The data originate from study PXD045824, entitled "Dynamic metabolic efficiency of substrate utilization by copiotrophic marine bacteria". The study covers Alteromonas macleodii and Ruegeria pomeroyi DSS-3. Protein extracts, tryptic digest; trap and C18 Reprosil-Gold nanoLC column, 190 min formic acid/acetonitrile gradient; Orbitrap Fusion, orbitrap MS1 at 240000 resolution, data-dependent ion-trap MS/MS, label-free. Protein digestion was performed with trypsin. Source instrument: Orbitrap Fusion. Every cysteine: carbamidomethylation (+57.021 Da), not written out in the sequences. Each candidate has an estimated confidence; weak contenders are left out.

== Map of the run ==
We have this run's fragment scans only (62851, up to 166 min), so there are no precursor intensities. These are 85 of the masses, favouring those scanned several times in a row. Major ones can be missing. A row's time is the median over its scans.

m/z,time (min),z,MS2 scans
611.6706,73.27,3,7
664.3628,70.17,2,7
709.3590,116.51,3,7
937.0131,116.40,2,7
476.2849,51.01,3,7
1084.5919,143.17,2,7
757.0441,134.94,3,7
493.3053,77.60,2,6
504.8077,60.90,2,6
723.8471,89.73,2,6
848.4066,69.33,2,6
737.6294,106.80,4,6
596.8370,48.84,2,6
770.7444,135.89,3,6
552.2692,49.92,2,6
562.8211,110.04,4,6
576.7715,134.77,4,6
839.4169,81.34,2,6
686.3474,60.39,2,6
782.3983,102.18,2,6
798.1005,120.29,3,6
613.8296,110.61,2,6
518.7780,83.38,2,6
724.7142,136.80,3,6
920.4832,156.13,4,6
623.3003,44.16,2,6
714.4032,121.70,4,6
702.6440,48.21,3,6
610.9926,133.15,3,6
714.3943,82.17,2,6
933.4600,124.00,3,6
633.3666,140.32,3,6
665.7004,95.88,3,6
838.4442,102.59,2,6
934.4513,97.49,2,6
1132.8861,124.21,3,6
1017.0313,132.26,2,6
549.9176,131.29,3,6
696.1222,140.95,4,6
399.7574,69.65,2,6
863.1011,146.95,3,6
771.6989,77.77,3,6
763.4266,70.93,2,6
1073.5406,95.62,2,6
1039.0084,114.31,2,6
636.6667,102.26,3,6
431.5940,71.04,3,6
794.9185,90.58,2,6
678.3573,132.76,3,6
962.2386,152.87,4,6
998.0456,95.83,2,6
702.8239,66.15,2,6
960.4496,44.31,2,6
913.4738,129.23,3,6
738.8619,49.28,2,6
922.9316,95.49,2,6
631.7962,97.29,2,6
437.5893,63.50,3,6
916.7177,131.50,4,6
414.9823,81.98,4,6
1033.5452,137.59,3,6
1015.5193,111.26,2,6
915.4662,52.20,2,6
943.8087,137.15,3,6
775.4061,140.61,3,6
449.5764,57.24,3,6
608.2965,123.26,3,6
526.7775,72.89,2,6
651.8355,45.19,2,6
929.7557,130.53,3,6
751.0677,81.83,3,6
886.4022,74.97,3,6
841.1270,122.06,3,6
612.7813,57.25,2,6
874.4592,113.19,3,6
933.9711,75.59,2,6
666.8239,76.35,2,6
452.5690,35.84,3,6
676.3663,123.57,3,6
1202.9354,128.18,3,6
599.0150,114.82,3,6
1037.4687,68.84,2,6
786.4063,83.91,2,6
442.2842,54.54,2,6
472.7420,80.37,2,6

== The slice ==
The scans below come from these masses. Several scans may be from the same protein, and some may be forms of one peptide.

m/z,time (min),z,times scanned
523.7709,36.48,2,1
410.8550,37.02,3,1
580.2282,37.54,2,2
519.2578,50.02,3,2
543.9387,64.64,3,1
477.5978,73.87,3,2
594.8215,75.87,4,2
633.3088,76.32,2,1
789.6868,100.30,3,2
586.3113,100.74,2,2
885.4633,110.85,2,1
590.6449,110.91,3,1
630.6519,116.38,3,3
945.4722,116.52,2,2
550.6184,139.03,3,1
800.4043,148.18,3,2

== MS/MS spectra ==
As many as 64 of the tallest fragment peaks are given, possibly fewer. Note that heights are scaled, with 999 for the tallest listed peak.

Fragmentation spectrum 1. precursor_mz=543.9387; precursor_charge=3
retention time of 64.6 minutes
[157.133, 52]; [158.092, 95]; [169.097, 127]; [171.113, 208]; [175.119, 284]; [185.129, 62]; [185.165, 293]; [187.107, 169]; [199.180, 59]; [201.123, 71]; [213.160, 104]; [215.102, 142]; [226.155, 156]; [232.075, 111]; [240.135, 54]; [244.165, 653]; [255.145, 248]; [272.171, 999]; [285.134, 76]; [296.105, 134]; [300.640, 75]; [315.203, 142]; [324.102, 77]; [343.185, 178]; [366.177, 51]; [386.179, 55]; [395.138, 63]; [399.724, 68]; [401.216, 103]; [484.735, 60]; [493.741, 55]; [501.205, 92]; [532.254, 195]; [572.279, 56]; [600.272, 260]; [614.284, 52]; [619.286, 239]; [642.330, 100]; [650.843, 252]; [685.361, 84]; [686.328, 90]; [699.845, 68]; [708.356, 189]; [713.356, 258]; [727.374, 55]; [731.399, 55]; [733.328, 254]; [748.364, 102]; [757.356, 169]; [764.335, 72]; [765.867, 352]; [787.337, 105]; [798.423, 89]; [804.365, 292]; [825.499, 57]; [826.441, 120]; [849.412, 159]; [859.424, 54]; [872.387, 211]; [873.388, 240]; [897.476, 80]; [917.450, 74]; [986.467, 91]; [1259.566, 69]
Proposed peptide: VDDNRIIANSMEPR
Estimated probability: 99%
Other contenders: none in contention
Source protein: Xanthine dehydrogenase family protein, large subunit (SPO3019, Q5LP33)
Annotated peaks: internal IA-28 157.133, y1-17 158.092, y1 175.119, internal IA 185.129, a2 187.107, b2 215.102, y2-17 255.145, y2 272.171, b5^2+ 300.640, internal DNR 386.179, y3 401.216, internal DDNR 501.205, y4 532.254, a5 572.279, b5 600.272, y5 619.286, y11-17^2+ 642.330, y11^2+ 650.843, a6 685.361, y12-17^2+ 699.845, y12^2+ 708.356, b6 713.356, y6 733.328, y13-17^2+ 757.356, y13^2+ 765.867, y7-17 787.337, y7 804.365, b7 826.441, b8 897.476, y8 917.450

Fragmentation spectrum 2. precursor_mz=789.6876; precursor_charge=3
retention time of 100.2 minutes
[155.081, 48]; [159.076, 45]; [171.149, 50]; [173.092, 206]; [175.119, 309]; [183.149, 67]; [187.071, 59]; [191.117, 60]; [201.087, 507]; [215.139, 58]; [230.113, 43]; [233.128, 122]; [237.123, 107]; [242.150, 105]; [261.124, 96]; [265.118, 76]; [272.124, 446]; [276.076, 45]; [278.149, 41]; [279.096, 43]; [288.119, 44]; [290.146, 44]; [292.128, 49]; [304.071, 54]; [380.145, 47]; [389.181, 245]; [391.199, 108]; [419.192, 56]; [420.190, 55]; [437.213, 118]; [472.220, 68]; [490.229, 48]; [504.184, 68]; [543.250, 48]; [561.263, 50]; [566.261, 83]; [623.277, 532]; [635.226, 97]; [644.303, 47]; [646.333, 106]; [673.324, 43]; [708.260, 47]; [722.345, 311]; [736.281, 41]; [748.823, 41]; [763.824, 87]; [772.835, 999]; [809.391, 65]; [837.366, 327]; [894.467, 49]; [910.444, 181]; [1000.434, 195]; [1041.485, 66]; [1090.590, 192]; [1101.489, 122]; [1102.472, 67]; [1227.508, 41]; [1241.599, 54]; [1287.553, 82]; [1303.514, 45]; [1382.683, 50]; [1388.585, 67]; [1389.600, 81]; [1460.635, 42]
Proposed peptide: AEAFPYQTATGETYDVGEFDR
Estimated probability: 99%
Other contenders: none in contention
Source protein: Xanthine dehydrogenase family protein, large subunit (SPO3019, Q5LP33)
Annotated peaks: internal TG 159.076, a2 173.092, y1 175.119, internal GE 187.071, b2 201.087, internal QT 230.113, internal PY-28 233.128, internal TY-28 237.123, internal PY 261.124, internal TY 265.118, b3 272.124, internal YD 279.096, internal TGE 288.119, y2 290.146, internal YQ 292.128, internal TYD 380.145, internal PYQ 389.181, a4 391.199, b4 419.192, y3-17 420.190, y3 437.213, internal PYQT 490.229, internal PYQTA 561.263, y4 566.261, y5 623.277, y6 722.345, y7 837.366, y8 1000.434, y9 1101.489, y11 1287.553, y12 1388.585, y12 iso1 1389.600

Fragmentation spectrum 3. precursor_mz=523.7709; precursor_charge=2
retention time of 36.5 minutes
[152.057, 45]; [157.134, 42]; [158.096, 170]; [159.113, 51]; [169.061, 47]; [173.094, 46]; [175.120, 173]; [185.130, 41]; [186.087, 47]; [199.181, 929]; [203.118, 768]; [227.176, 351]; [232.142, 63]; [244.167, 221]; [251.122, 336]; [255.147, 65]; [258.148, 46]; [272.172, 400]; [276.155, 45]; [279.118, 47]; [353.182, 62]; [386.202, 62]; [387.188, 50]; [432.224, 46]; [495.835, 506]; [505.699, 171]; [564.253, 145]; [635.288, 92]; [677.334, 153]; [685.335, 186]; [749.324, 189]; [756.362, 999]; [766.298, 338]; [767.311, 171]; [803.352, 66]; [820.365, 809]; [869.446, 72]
Proposed peptide: IIANSM(ox)EPR
Estimated probability: 90%
Other contenders: none in contention
Source protein: Xanthine dehydrogenase family protein, large subunit (SPO3019, Q5LP33)
Annotated peaks: y1 175.120, a2 199.181, b2 227.176, y2-17 255.147, y2 272.172, internal IANS 386.202, y5 635.288, y6 749.324, y7-64 756.362, y7 820.365, y8-64 869.446

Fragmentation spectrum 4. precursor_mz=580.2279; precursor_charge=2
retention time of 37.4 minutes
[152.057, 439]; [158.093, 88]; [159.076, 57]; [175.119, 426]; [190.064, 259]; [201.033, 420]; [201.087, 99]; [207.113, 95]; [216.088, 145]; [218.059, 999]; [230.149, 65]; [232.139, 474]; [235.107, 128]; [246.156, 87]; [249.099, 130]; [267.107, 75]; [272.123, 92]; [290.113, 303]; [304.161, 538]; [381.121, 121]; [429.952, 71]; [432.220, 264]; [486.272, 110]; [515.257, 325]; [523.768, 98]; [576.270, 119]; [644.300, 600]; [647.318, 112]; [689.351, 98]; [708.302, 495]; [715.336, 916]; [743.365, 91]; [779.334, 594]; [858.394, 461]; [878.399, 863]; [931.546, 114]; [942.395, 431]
Proposed peptide: GCYAEM(ox)AEGR
Estimated probability: 99%
Other contenders: none in contention
Source protein: Xanthine dehydrogenase family protein, large subunit (SPO3019, Q5LP33)
Annotated peaks: y1-17 158.093, y1 175.119, a2 190.064, b2 218.059, y2 232.139, b3 381.121, y4 432.220, y5-64 515.257, y6-64 644.300, y6 708.302, y7-64 715.336, y7 779.334, y8-64 878.399, y8 942.395

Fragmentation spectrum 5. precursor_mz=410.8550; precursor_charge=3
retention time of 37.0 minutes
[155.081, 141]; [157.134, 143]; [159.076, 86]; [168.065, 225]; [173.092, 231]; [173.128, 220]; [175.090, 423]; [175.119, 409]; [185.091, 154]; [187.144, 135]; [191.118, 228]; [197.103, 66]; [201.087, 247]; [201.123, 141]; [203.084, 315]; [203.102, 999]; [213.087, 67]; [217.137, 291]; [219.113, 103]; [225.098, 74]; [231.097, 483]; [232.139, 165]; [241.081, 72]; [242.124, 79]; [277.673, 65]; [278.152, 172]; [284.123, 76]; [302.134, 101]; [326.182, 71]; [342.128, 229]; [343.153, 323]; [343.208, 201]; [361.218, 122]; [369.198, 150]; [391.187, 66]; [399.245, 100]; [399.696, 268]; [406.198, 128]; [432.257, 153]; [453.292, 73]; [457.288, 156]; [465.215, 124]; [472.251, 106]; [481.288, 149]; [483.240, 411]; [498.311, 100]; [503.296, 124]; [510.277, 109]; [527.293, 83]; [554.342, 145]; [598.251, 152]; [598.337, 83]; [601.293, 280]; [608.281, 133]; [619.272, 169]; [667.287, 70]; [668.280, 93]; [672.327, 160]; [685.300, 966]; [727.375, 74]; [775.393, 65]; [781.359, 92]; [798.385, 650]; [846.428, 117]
Proposed peptide: TEAMLSDNHGR
Estimated probability: 99%
Other contenders: none in contention
Source protein: Xanthine dehydrogenase family protein, large subunit (SPO3019, Q5LP33)
Annotated peaks: internal EA-28 173.092, internal LS-28 173.128, internal AM-28 175.090, y1 175.119, internal EA 201.087, internal LS 201.123, internal AM 203.084, a2 203.102, b2-18 213.087, b2 231.097, y2 232.139, y4^2+ 242.124, b3-18 284.123, b3 302.134, y6^2+ 343.153, y3 369.198, y7-17^2+ 391.187, y7^2+ 399.696, y8^2+ 465.215, y4 483.240, y6-18 667.287, y6 685.300, y7-17 781.359, y7 798.385

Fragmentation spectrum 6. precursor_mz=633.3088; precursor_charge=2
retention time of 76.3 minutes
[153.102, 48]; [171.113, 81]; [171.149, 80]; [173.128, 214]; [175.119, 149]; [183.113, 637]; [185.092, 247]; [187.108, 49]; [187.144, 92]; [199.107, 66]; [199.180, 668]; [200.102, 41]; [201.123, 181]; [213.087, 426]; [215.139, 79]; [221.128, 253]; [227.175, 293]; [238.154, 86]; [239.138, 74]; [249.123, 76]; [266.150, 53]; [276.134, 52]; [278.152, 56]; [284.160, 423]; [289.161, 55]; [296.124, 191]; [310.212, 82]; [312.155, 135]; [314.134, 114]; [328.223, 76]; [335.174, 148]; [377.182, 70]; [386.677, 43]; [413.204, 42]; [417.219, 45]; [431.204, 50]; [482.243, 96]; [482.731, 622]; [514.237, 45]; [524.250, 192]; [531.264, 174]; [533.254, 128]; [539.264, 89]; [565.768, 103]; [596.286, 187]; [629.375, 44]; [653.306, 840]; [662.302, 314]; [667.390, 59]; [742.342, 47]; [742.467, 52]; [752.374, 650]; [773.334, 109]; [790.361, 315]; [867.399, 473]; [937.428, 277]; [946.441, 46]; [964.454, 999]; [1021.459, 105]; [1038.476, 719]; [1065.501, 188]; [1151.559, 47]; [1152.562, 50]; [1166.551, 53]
Proposed peptide: VTTPDVGGGFGMK
Estimated probability: 90%
Other contenders: none in contention
Source protein: Xanthine dehydrogenase family protein, large subunit (SPO3019, Q5LP33)
Annotated peaks: internal TP-28 171.113, a2 173.128, b2-18 183.113, internal PD-28 185.092, internal TP 199.107, b2 201.123, internal PD 213.087, y2 278.152, b3-18 284.160, internal TPD-18 296.124, internal PDV 312.155, internal TPD 314.134, y3 335.174, internal TPDV 413.204, y4 482.243, y10^2+ 482.731, y11-18^2+ 524.250, y11^2+ 533.254, y5 539.264, y6 596.286, y7 653.306, y8 752.374, y9 867.399, y10-18 946.441, y10 964.454, y11 1065.501, y12 1166.551
Probable second peptide in the scan: IITFQMNQNR (2+, m/z 632.83): y1 175.119, b2 227.175, y2 289.161, b3 328.223, y3 417.219, y4 531.264, y5 662.302, y6 790.361, y7 937.428, y8 1038.476, y9 1151.559

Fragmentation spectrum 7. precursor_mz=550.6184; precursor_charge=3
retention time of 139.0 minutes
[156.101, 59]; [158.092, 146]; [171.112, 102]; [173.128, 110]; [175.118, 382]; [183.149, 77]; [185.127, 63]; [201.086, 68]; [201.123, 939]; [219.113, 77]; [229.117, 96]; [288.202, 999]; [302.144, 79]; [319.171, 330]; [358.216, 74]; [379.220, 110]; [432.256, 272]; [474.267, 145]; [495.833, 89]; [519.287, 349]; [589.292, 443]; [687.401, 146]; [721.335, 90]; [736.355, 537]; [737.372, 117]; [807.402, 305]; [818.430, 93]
Proposed peptide: DLTSLAELAFDADLR
Estimated probability: 99%
Other contenders: none in contention
Source protein: Xanthine dehydrogenase family protein, large subunit (SPO3019, Q5LP33)
Annotated peaks: y1-17 158.092, y1 175.118, internal LA 185.127, internal AE 201.086, a2 201.123, internal AF 219.113, b2 229.117, y2 288.202, y4 474.267, y5 589.292, y6 736.355, y7 807.402

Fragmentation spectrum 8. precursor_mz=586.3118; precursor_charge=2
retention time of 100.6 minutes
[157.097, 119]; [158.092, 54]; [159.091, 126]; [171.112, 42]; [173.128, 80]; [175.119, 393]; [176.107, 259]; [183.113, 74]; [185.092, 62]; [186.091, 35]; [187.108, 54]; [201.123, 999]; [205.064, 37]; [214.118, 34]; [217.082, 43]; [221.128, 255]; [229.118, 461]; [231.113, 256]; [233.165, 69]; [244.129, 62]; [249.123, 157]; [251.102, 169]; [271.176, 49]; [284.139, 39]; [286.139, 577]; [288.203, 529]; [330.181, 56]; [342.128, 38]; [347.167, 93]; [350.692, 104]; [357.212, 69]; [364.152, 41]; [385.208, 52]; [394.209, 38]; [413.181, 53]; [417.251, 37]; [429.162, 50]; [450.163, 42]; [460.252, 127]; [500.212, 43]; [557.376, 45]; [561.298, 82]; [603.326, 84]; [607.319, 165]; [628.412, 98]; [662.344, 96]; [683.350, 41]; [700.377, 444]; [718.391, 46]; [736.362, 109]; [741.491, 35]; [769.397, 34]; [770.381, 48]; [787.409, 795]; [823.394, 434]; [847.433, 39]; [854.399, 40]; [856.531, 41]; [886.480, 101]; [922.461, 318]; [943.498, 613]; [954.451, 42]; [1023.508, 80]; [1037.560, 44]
Proposed peptide: DLGVSPWEIR
Estimated probability: 90%
Other contenders: none in contention
Source protein: Xanthine dehydrogenase family protein, large subunit (SPO3019, Q5LP33)
Annotated peaks: internal GV 157.097, y1-17 158.092, imm. W 159.091, internal LG 171.112, y1 175.119, internal SP 185.092, internal VS 187.108, a2 201.123, b2 229.118, internal GVS 244.129, y2-17 271.176, internal PW 284.139, b3 286.139, y2 288.203, y5^2+ 350.692, a4 357.212, b4 385.208, y6^2+ 394.209, internal PWE 413.181, internal SPWE 500.212, y4 603.326, y5-17 683.350, y5 700.377, y6-18 769.397, y6-17 770.381, y6 787.409, y7 886.480, y8 943.498
Probable second peptide in the scan: FTVSEFIGDR (2+, m/z 585.79): b2 249.123, y3 347.167, y4 460.252, y5 607.319, y6 736.362, y7 823.394, y8 922.461, y9 1023.508

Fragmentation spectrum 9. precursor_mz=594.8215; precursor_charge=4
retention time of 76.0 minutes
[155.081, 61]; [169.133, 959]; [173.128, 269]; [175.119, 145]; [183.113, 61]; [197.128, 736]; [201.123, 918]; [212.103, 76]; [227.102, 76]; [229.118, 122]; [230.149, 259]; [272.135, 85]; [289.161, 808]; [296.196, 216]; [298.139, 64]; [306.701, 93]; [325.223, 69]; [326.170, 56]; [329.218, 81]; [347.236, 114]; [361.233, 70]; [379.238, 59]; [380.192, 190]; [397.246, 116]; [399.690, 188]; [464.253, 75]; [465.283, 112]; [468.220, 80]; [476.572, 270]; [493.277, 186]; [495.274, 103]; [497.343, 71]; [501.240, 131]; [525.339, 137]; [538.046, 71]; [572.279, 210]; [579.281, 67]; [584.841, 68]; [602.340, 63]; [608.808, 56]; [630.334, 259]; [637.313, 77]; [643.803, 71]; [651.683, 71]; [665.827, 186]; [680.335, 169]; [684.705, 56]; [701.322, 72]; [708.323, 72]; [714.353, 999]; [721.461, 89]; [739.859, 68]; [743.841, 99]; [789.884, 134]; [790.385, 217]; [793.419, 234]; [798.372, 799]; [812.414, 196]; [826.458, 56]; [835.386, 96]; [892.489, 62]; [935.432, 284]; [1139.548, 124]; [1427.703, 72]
Proposed peptide: DLPVVTKPVPGGPAIHPEAPDNR
Estimated probability: 99%
Other contenders: none in contention
Source protein: Xanthine dehydrogenase family protein, large subunit (SPO3019, Q5LP33)
Annotated peaks: internal PG 155.081, internal PV-28 169.133, y1 175.119, internal PV 197.128, a2 201.123, internal PGG 212.103, internal PE 227.102, b2 229.118, internal TK 230.149, y2-17 272.135, y2 289.161, internal PVV 296.196, internal PEA 298.139, internal KPV 325.223, b3 326.170, internal VTK 329.218, internal PGGPA 380.192, internal PVVT 397.246, y7^2+ 399.690, y8^2+ 468.220, y14^3+ 476.572, internal PGGPAI 493.277, y4 501.240, internal PVVTK 525.339, y5 572.279, b18^3+ 602.340, y11^2+ 608.808, y12^2+ 637.313, y13^2+ 665.827, y6 701.322, y14^2+ 714.353, y7 798.372, y16^2+ 812.414, y8 935.432, y14 1427.703

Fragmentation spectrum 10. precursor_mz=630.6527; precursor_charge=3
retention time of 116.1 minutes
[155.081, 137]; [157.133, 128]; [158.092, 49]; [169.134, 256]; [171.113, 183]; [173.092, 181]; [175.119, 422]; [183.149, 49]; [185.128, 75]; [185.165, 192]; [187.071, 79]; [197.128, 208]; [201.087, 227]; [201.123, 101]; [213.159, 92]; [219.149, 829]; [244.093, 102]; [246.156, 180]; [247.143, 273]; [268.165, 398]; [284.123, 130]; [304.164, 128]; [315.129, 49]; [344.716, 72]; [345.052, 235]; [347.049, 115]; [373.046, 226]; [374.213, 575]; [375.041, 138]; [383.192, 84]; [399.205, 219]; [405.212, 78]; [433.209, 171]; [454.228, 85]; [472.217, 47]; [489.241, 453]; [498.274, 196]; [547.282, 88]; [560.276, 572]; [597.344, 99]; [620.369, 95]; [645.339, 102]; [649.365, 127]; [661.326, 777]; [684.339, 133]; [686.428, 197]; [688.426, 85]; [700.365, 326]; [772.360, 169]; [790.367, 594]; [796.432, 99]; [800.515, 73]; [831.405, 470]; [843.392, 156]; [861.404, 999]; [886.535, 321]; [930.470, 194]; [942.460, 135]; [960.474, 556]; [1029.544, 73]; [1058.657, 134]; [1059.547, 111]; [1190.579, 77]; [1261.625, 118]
Proposed peptide: FVGEPVAMVVAETADQAR
Estimated probability: 99%
Other contenders: none in contention
Source protein: Xanthine dehydrogenase family protein, large subunit (SPO3019, Q5LP33)
Annotated peaks: internal TA-18 155.081, y1-17 158.092, internal PV-28 169.134, internal VA 171.113, internal TA 173.092, y1 175.119, internal GE 187.071, internal PV 197.128, internal AE 201.087, a2 219.149, internal DQ 244.093, y2 246.156, b2 247.143, internal PVA 268.165, internal GEP 284.123, b3 304.164, internal ADQ 315.129, y3 374.213, internal VGEP 383.192, internal PVAM 399.205, a4 405.212, b4 433.209, y4-17 472.217, y4 489.241, internal PVAMV 498.274, y5 560.276, internal PVAMVV 597.344, y6 661.326, b7 700.365, y7-18 772.360, y7 790.367, b8 831.405, y8-18 843.392, y8 861.404, b9 930.470, y9-18 942.460, y9 960.474, b10 1029.544, y10 1059.547, y11 1190.579, y12 1261.625

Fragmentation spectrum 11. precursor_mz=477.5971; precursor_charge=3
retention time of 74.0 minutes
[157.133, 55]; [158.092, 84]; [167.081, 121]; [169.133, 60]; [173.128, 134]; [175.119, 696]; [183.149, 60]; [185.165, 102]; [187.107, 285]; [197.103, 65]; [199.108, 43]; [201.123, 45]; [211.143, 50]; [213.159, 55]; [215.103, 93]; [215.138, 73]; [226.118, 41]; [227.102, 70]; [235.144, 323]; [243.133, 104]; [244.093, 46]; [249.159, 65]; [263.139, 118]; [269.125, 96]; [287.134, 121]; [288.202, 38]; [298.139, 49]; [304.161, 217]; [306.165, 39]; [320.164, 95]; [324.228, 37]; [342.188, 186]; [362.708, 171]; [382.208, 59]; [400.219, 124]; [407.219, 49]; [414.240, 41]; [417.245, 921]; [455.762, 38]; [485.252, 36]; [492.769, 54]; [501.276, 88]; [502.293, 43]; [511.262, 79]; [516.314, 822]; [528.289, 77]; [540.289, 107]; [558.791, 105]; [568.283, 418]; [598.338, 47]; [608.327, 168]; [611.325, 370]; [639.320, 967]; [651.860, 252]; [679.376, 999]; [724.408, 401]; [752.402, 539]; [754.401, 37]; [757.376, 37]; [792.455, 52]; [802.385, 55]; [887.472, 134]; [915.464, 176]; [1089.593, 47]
Proposed peptide: GAGRPEAIYVLER
Estimated probability: 99%
Other contenders: none in contention
Source protein: Xanthine dehydrogenase family protein, large subunit (SPO3019, Q5LP33)
Annotated peaks: a3 158.092, y1 175.119, internal VL-28 185.165, internal PE-28 199.108, internal VL 213.159, internal LE-28 215.138, internal PE 227.102, internal YV-28 235.144, internal LE 243.133, internal YV 263.139, y2-17 287.134, internal PEA 298.139, y2 304.161, b7^2+ 320.164, b4 342.188, y3-17 400.219, y3 417.245, y4 516.314, a6 540.289, b6 568.283, a7 611.325, b7 639.320, y11^2+ 651.860, y5 679.376, a8 724.408, b8 752.402, y6 792.455, a9 887.472, b9 915.464, y9 1089.593

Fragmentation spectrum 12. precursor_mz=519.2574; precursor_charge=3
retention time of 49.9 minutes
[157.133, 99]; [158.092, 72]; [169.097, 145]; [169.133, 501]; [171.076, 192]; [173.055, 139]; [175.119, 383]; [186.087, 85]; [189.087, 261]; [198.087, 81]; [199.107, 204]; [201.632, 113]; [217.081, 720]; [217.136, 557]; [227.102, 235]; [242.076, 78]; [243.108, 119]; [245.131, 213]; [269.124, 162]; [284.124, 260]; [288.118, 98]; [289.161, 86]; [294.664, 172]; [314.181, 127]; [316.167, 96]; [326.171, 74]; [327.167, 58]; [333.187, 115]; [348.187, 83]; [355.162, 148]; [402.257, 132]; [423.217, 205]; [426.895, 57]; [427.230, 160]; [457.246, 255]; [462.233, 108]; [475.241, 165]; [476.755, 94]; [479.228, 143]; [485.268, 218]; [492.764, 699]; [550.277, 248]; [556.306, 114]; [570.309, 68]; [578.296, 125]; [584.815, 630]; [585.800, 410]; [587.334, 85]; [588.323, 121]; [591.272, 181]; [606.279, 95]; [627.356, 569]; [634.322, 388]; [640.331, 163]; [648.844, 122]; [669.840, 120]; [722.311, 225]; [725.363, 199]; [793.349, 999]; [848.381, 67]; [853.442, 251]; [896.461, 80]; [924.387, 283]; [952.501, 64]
Proposed peptide: DGSQGAAPERPMLAR
Estimated probability: 98%
Other contenders: none in contention
Source protein: Xanthine dehydrogenase family protein, large subunit (SPO3019, Q5LP33)
Annotated peaks: y1-17 158.092, b2 173.055, y1 175.119, b3-18 242.076, y8-17^2+ 476.755, y8^2+ 485.268, y10^2+ 556.306, y5-17 570.309, y11^2+ 584.815, y5 587.334, y12-17^2+ 640.331, y12^2+ 648.844, y8-17 952.501

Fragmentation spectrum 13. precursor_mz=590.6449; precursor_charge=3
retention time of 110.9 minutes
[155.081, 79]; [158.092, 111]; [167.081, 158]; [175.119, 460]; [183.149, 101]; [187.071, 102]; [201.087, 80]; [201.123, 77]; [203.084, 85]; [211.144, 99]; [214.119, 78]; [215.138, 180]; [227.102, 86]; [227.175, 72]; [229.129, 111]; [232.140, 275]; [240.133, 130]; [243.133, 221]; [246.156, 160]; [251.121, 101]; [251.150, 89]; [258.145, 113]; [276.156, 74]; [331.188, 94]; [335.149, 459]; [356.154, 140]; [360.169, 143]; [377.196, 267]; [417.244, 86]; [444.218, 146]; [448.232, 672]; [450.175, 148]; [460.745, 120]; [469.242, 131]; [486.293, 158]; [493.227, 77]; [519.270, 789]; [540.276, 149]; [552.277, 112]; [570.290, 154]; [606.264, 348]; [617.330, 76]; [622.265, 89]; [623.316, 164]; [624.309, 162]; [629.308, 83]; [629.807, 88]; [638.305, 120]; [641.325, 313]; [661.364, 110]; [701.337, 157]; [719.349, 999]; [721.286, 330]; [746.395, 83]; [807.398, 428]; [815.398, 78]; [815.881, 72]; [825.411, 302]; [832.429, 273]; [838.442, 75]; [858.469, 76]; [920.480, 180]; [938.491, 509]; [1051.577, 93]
Proposed peptide: APGSNLTPSLLEAAAMAR
Estimated probability: 99%
Other contenders: none in contention
Source protein: Xanthine dehydrogenase family protein, large subunit (SPO3019, Q5LP33)
Annotated peaks: internal PG 155.081, y1-17 158.092, y1 175.119, internal EA 201.087, internal SL 201.123, internal AM 203.084, internal AAA 214.119, internal LT 215.138, internal LL 227.175, y2-17 229.129, internal LE 243.133, y2 246.156, internal PGSN 356.154, y3-17 360.169, y3 377.196, y4 448.232, internal PGSNL 469.242, y5 519.270, b6 540.276, internal PGSNLT 570.290, b7-18 623.316, b7 641.325, y7-18 701.337, y7 719.349, b9-18 807.398, b9 825.411, y8 832.429, b10-18 920.480, b10 938.491, b11 1051.577

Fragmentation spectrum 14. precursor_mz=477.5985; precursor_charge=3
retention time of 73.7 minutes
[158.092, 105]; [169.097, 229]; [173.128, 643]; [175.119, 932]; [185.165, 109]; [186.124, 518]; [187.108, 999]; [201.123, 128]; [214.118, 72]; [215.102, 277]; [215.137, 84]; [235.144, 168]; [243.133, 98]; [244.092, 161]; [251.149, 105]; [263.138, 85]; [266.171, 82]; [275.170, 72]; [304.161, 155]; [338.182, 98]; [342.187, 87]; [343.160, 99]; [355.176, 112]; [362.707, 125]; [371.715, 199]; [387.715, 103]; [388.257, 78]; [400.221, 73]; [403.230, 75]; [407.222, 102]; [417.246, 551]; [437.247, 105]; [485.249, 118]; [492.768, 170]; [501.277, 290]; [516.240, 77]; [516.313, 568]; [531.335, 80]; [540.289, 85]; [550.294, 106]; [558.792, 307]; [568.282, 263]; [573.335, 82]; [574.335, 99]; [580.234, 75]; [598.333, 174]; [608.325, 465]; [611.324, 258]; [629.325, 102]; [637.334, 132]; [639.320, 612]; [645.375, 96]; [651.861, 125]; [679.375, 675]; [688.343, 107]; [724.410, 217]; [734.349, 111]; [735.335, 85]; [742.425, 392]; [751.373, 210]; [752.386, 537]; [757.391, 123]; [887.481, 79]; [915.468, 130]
The same precursor as scan 11 and at about the same time. The peaks in common include scan 11's b7, b9, y1, y2, y3, y4, y5 and y11^2+.
Proposed peptide: GAGRPEAIYVLER
Estimated probability: 99%
Other contenders: none in contention
Source protein: Xanthine dehydrogenase family protein, large subunit (SPO3019, Q5LP33)
Annotated peaks: a3 158.092, y1 175.119, y2 304.161, b4 342.187, y3-17 400.221, y3 417.246, y4 516.313, a6 540.289, b6 568.282, a7 611.324, b7 639.320, y11^2+ 651.861, y5 679.375, b9 915.468

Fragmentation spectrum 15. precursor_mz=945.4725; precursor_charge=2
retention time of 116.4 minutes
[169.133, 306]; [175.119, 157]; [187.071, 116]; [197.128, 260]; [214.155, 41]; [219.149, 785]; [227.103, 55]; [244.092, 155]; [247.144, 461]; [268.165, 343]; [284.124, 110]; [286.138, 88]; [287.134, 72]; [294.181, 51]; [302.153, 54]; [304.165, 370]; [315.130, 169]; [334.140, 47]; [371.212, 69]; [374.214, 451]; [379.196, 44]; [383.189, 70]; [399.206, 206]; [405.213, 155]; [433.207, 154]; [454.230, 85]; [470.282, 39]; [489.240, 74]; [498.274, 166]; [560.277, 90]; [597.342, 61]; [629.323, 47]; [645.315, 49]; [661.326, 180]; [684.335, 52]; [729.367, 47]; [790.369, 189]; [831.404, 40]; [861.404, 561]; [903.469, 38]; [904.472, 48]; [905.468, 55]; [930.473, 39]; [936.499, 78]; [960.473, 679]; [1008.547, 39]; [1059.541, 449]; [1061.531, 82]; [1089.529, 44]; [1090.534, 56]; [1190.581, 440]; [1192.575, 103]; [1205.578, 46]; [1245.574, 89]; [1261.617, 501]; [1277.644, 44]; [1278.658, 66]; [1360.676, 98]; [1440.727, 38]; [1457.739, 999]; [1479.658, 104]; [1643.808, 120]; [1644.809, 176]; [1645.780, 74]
The same neutral mass as scan 10, at another charge and at about the same time. Recurring here: that scan's y5, y6, y7, y8, y9, y10, y11 and y12.
Proposed peptide: FVGEPVAMVVAETADQAR
Estimated probability: 99%
Other contenders: none in contention
Source protein: Xanthine dehydrogenase family protein, large subunit (SPO3019, Q5LP33)
Annotated peaks: internal PV-28 169.133, y1 175.119, internal GE 187.071, internal PV 197.128, a2 219.149, internal EP 227.103, internal DQ 244.092, b2 247.144, internal PVA 268.165, internal GEP 284.124, internal VGE 286.138, internal VAM 302.153, b3 304.165, internal ADQ 315.130, y3 374.214, internal VGEP 383.189, internal PVAM 399.206, a4 405.213, b4 433.207, y4 489.240, internal PVAMV 498.274, y5 560.277, internal PVAMVV 597.342, b6 629.323, y6 661.326, y14^2+ 729.367, y7 790.369, b8 831.404, y8 861.404, b9 930.473, y9 960.473, y10 1059.541, y11 1190.581, y12 1261.617, y13 1360.676, y14 1457.739, y16 1643.808, y16 iso1 1644.809

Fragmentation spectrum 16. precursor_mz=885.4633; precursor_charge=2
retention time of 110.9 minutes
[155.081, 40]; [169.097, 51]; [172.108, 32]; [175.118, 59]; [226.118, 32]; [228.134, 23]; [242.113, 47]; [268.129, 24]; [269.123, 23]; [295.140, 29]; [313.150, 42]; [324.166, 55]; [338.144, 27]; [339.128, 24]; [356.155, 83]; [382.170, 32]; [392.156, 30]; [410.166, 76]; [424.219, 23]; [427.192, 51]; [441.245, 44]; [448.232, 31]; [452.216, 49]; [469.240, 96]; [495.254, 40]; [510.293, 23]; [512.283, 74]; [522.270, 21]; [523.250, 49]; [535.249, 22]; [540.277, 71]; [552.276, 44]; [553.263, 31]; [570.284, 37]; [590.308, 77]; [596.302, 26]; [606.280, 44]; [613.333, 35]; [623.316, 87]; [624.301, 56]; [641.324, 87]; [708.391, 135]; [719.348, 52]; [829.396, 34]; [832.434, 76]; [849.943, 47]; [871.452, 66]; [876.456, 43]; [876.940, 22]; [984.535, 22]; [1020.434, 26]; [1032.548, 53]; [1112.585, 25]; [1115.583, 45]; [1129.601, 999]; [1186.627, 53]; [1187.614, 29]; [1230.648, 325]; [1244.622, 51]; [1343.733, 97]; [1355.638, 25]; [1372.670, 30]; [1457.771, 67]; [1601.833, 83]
Same neutral mass as scan 13, in a different charge state and at about the same time. The peaks in common include that scan's b6, b7, y1, y4, y7 and y8.
Proposed peptide: APGSNLTPSLLEAAAMAR
Estimated probability: 99%
Other contenders: none in contention
Source protein: Xanthine dehydrogenase family protein, large subunit (SPO3019, Q5LP33)
Annotated peaks: internal PG 155.081, b2 169.097, y1 175.118, b3 226.118, internal NL 228.134, internal PGS 242.113, b4-18 295.140, b4 313.150, internal PGSN 356.155, b5-17 410.166, b5 427.192, y4 448.232, internal PGSNL 469.240, a6 512.283, b6-18 522.270, b6-17 523.250, b6 540.277, internal PGSNLT 570.284, y6 590.308, a7 613.333, b7-18 623.316, b7-17 624.301, b7 641.324, y7 719.348, y8 832.434, y17^2+ 849.943, parent-18^2+ 876.456, y10 1032.548, y11-17 1112.585, y11 1129.601, y12 1230.648, y13 1343.733, y14 1457.771, y16 1601.833
Probable second peptide in the scan: GGPGMQEMLYPTSYLK (2+, m/z 886.42): b4 269.123, y4 510.293, y6 708.391, y7 871.452, y8 984.535, y9 1115.583, y10 1244.622, y11 1372.670

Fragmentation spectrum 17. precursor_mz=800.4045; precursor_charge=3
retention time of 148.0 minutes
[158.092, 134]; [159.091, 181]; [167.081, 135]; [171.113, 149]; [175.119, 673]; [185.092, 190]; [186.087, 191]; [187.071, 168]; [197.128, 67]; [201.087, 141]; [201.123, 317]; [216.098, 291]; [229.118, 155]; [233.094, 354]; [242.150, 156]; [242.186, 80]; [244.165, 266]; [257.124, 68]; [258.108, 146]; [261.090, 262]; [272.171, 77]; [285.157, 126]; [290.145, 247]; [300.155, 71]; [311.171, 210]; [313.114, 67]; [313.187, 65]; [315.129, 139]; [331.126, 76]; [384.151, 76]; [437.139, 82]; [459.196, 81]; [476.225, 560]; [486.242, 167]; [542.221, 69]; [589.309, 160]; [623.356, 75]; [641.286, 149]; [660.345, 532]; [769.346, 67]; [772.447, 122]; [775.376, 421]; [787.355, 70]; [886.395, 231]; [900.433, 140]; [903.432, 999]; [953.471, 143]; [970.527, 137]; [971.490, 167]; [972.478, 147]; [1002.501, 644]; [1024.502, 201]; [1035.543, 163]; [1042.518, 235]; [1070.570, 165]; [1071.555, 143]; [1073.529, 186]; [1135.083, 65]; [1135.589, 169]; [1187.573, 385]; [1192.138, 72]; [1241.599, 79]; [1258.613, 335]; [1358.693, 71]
Proposed peptide: GSGEAGTVGALAAVANAVQDAIWDR
Estimated probability: 99%
Other contenders: none in contention
Source protein: Xanthine dehydrogenase family protein, large subunit (SPO3019, Q5LP33)
Annotated peaks: y1-17 158.092, imm. W 159.091, internal AV 171.113, y1 175.119, internal AN 186.087, internal GE 187.071, internal EA 201.087, internal TV 201.123, internal GAL 242.150, internal ANA 257.124, internal GEA 258.108, internal VAN 285.157, y2 290.145, internal DAI 300.155, b4-18 313.114, internal GALA 313.187, internal QDA 315.129, b4 331.126, b5-18 384.151, y3-17 459.196, y3 476.225, b7-18 542.221, y4 589.309, b8-18 641.286, y5 660.345, b10-18 769.346, y6 775.376, b10 787.355, y7-17 886.395, b11 900.433, y7 903.432, b12-18 953.471, b12 971.490, y8 1002.501, b13-18 1024.502, b13 1042.518, y9 1073.529, y10 1187.573, y11-17 1241.599, y11 1258.613

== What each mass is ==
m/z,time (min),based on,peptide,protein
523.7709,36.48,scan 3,IIANSM(ox)EPR,"Xanthine dehydrogenase family protein, large subunit (Q5LP33)"
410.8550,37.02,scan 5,TEAMLSDNHGR,"Xanthine dehydrogenase family protein, large subunit (Q5LP33)"
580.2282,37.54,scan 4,GCYAEM(ox)AEGR,"Xanthine dehydrogenase family protein, large subunit (Q5LP33)"
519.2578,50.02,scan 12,DGSQGAAPERPMLAR,"Xanthine dehydrogenase family protein, large subunit (Q5LP33)"
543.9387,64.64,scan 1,VDDNRIIANSMEPR,"Xanthine dehydrogenase family protein, large subunit (Q5LP33)"
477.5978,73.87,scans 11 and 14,GAGRPEAIYVLER,"Xanthine dehydrogenase family protein, large subunit (Q5LP33)"
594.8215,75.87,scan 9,DLPVVTKPVPGGPAIHPEAPDNR,"Xanthine dehydrogenase family protein, large subunit (Q5LP33)"
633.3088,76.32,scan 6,VTTPDVGGGFGMK,"Xanthine dehydrogenase family protein, large subunit (Q5LP33)"
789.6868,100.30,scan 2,AEAFPYQTATGETYDVGEFDR,"Xanthine dehydrogenase family protein, large subunit (Q5LP33)"
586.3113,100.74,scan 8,DLGVSPWEIR,"Xanthine dehydrogenase family protein, large subunit (Q5LP33)"
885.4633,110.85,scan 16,APGSNLTPSLLEAAAMAR,"Xanthine dehydrogenase family protein, large subunit (Q5LP33)"
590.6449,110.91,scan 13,APGSNLTPSLLEAAAMAR,"Xanthine dehydrogenase family protein, large subunit (Q5LP33)"
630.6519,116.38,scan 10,FVGEPVAMVVAETADQAR,"Xanthine dehydrogenase family protein, large subunit (Q5LP33)"
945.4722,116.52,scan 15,FVGEPVAMVVAETADQAR,"Xanthine dehydrogenase family protein, large subunit (Q5LP33)"
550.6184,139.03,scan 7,DLTSLAELAFDADLR,"Xanthine dehydrogenase family protein, large subunit (Q5LP33)"
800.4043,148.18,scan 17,GSGEAGTVGALAAVANAVQDAIWDR,"Xanthine dehydrogenase family protein, large subunit (Q5LP33)"

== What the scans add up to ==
- Scans 1, 2, 3, 4, 5, 6, 7, 8, 9, 10, 11, 12, 13, 14, 15, 16 and 17: 14 peptides of Xanthine dehydrogenase family protein, large subunit (SPO3019, Q5LP33). These scans cover residues 90-104, 109-126, 138-160, 187-210, 240-252, 280-305, 365-377, 385-394, 401-421, 572-589 and 713-737 of its 763 residues.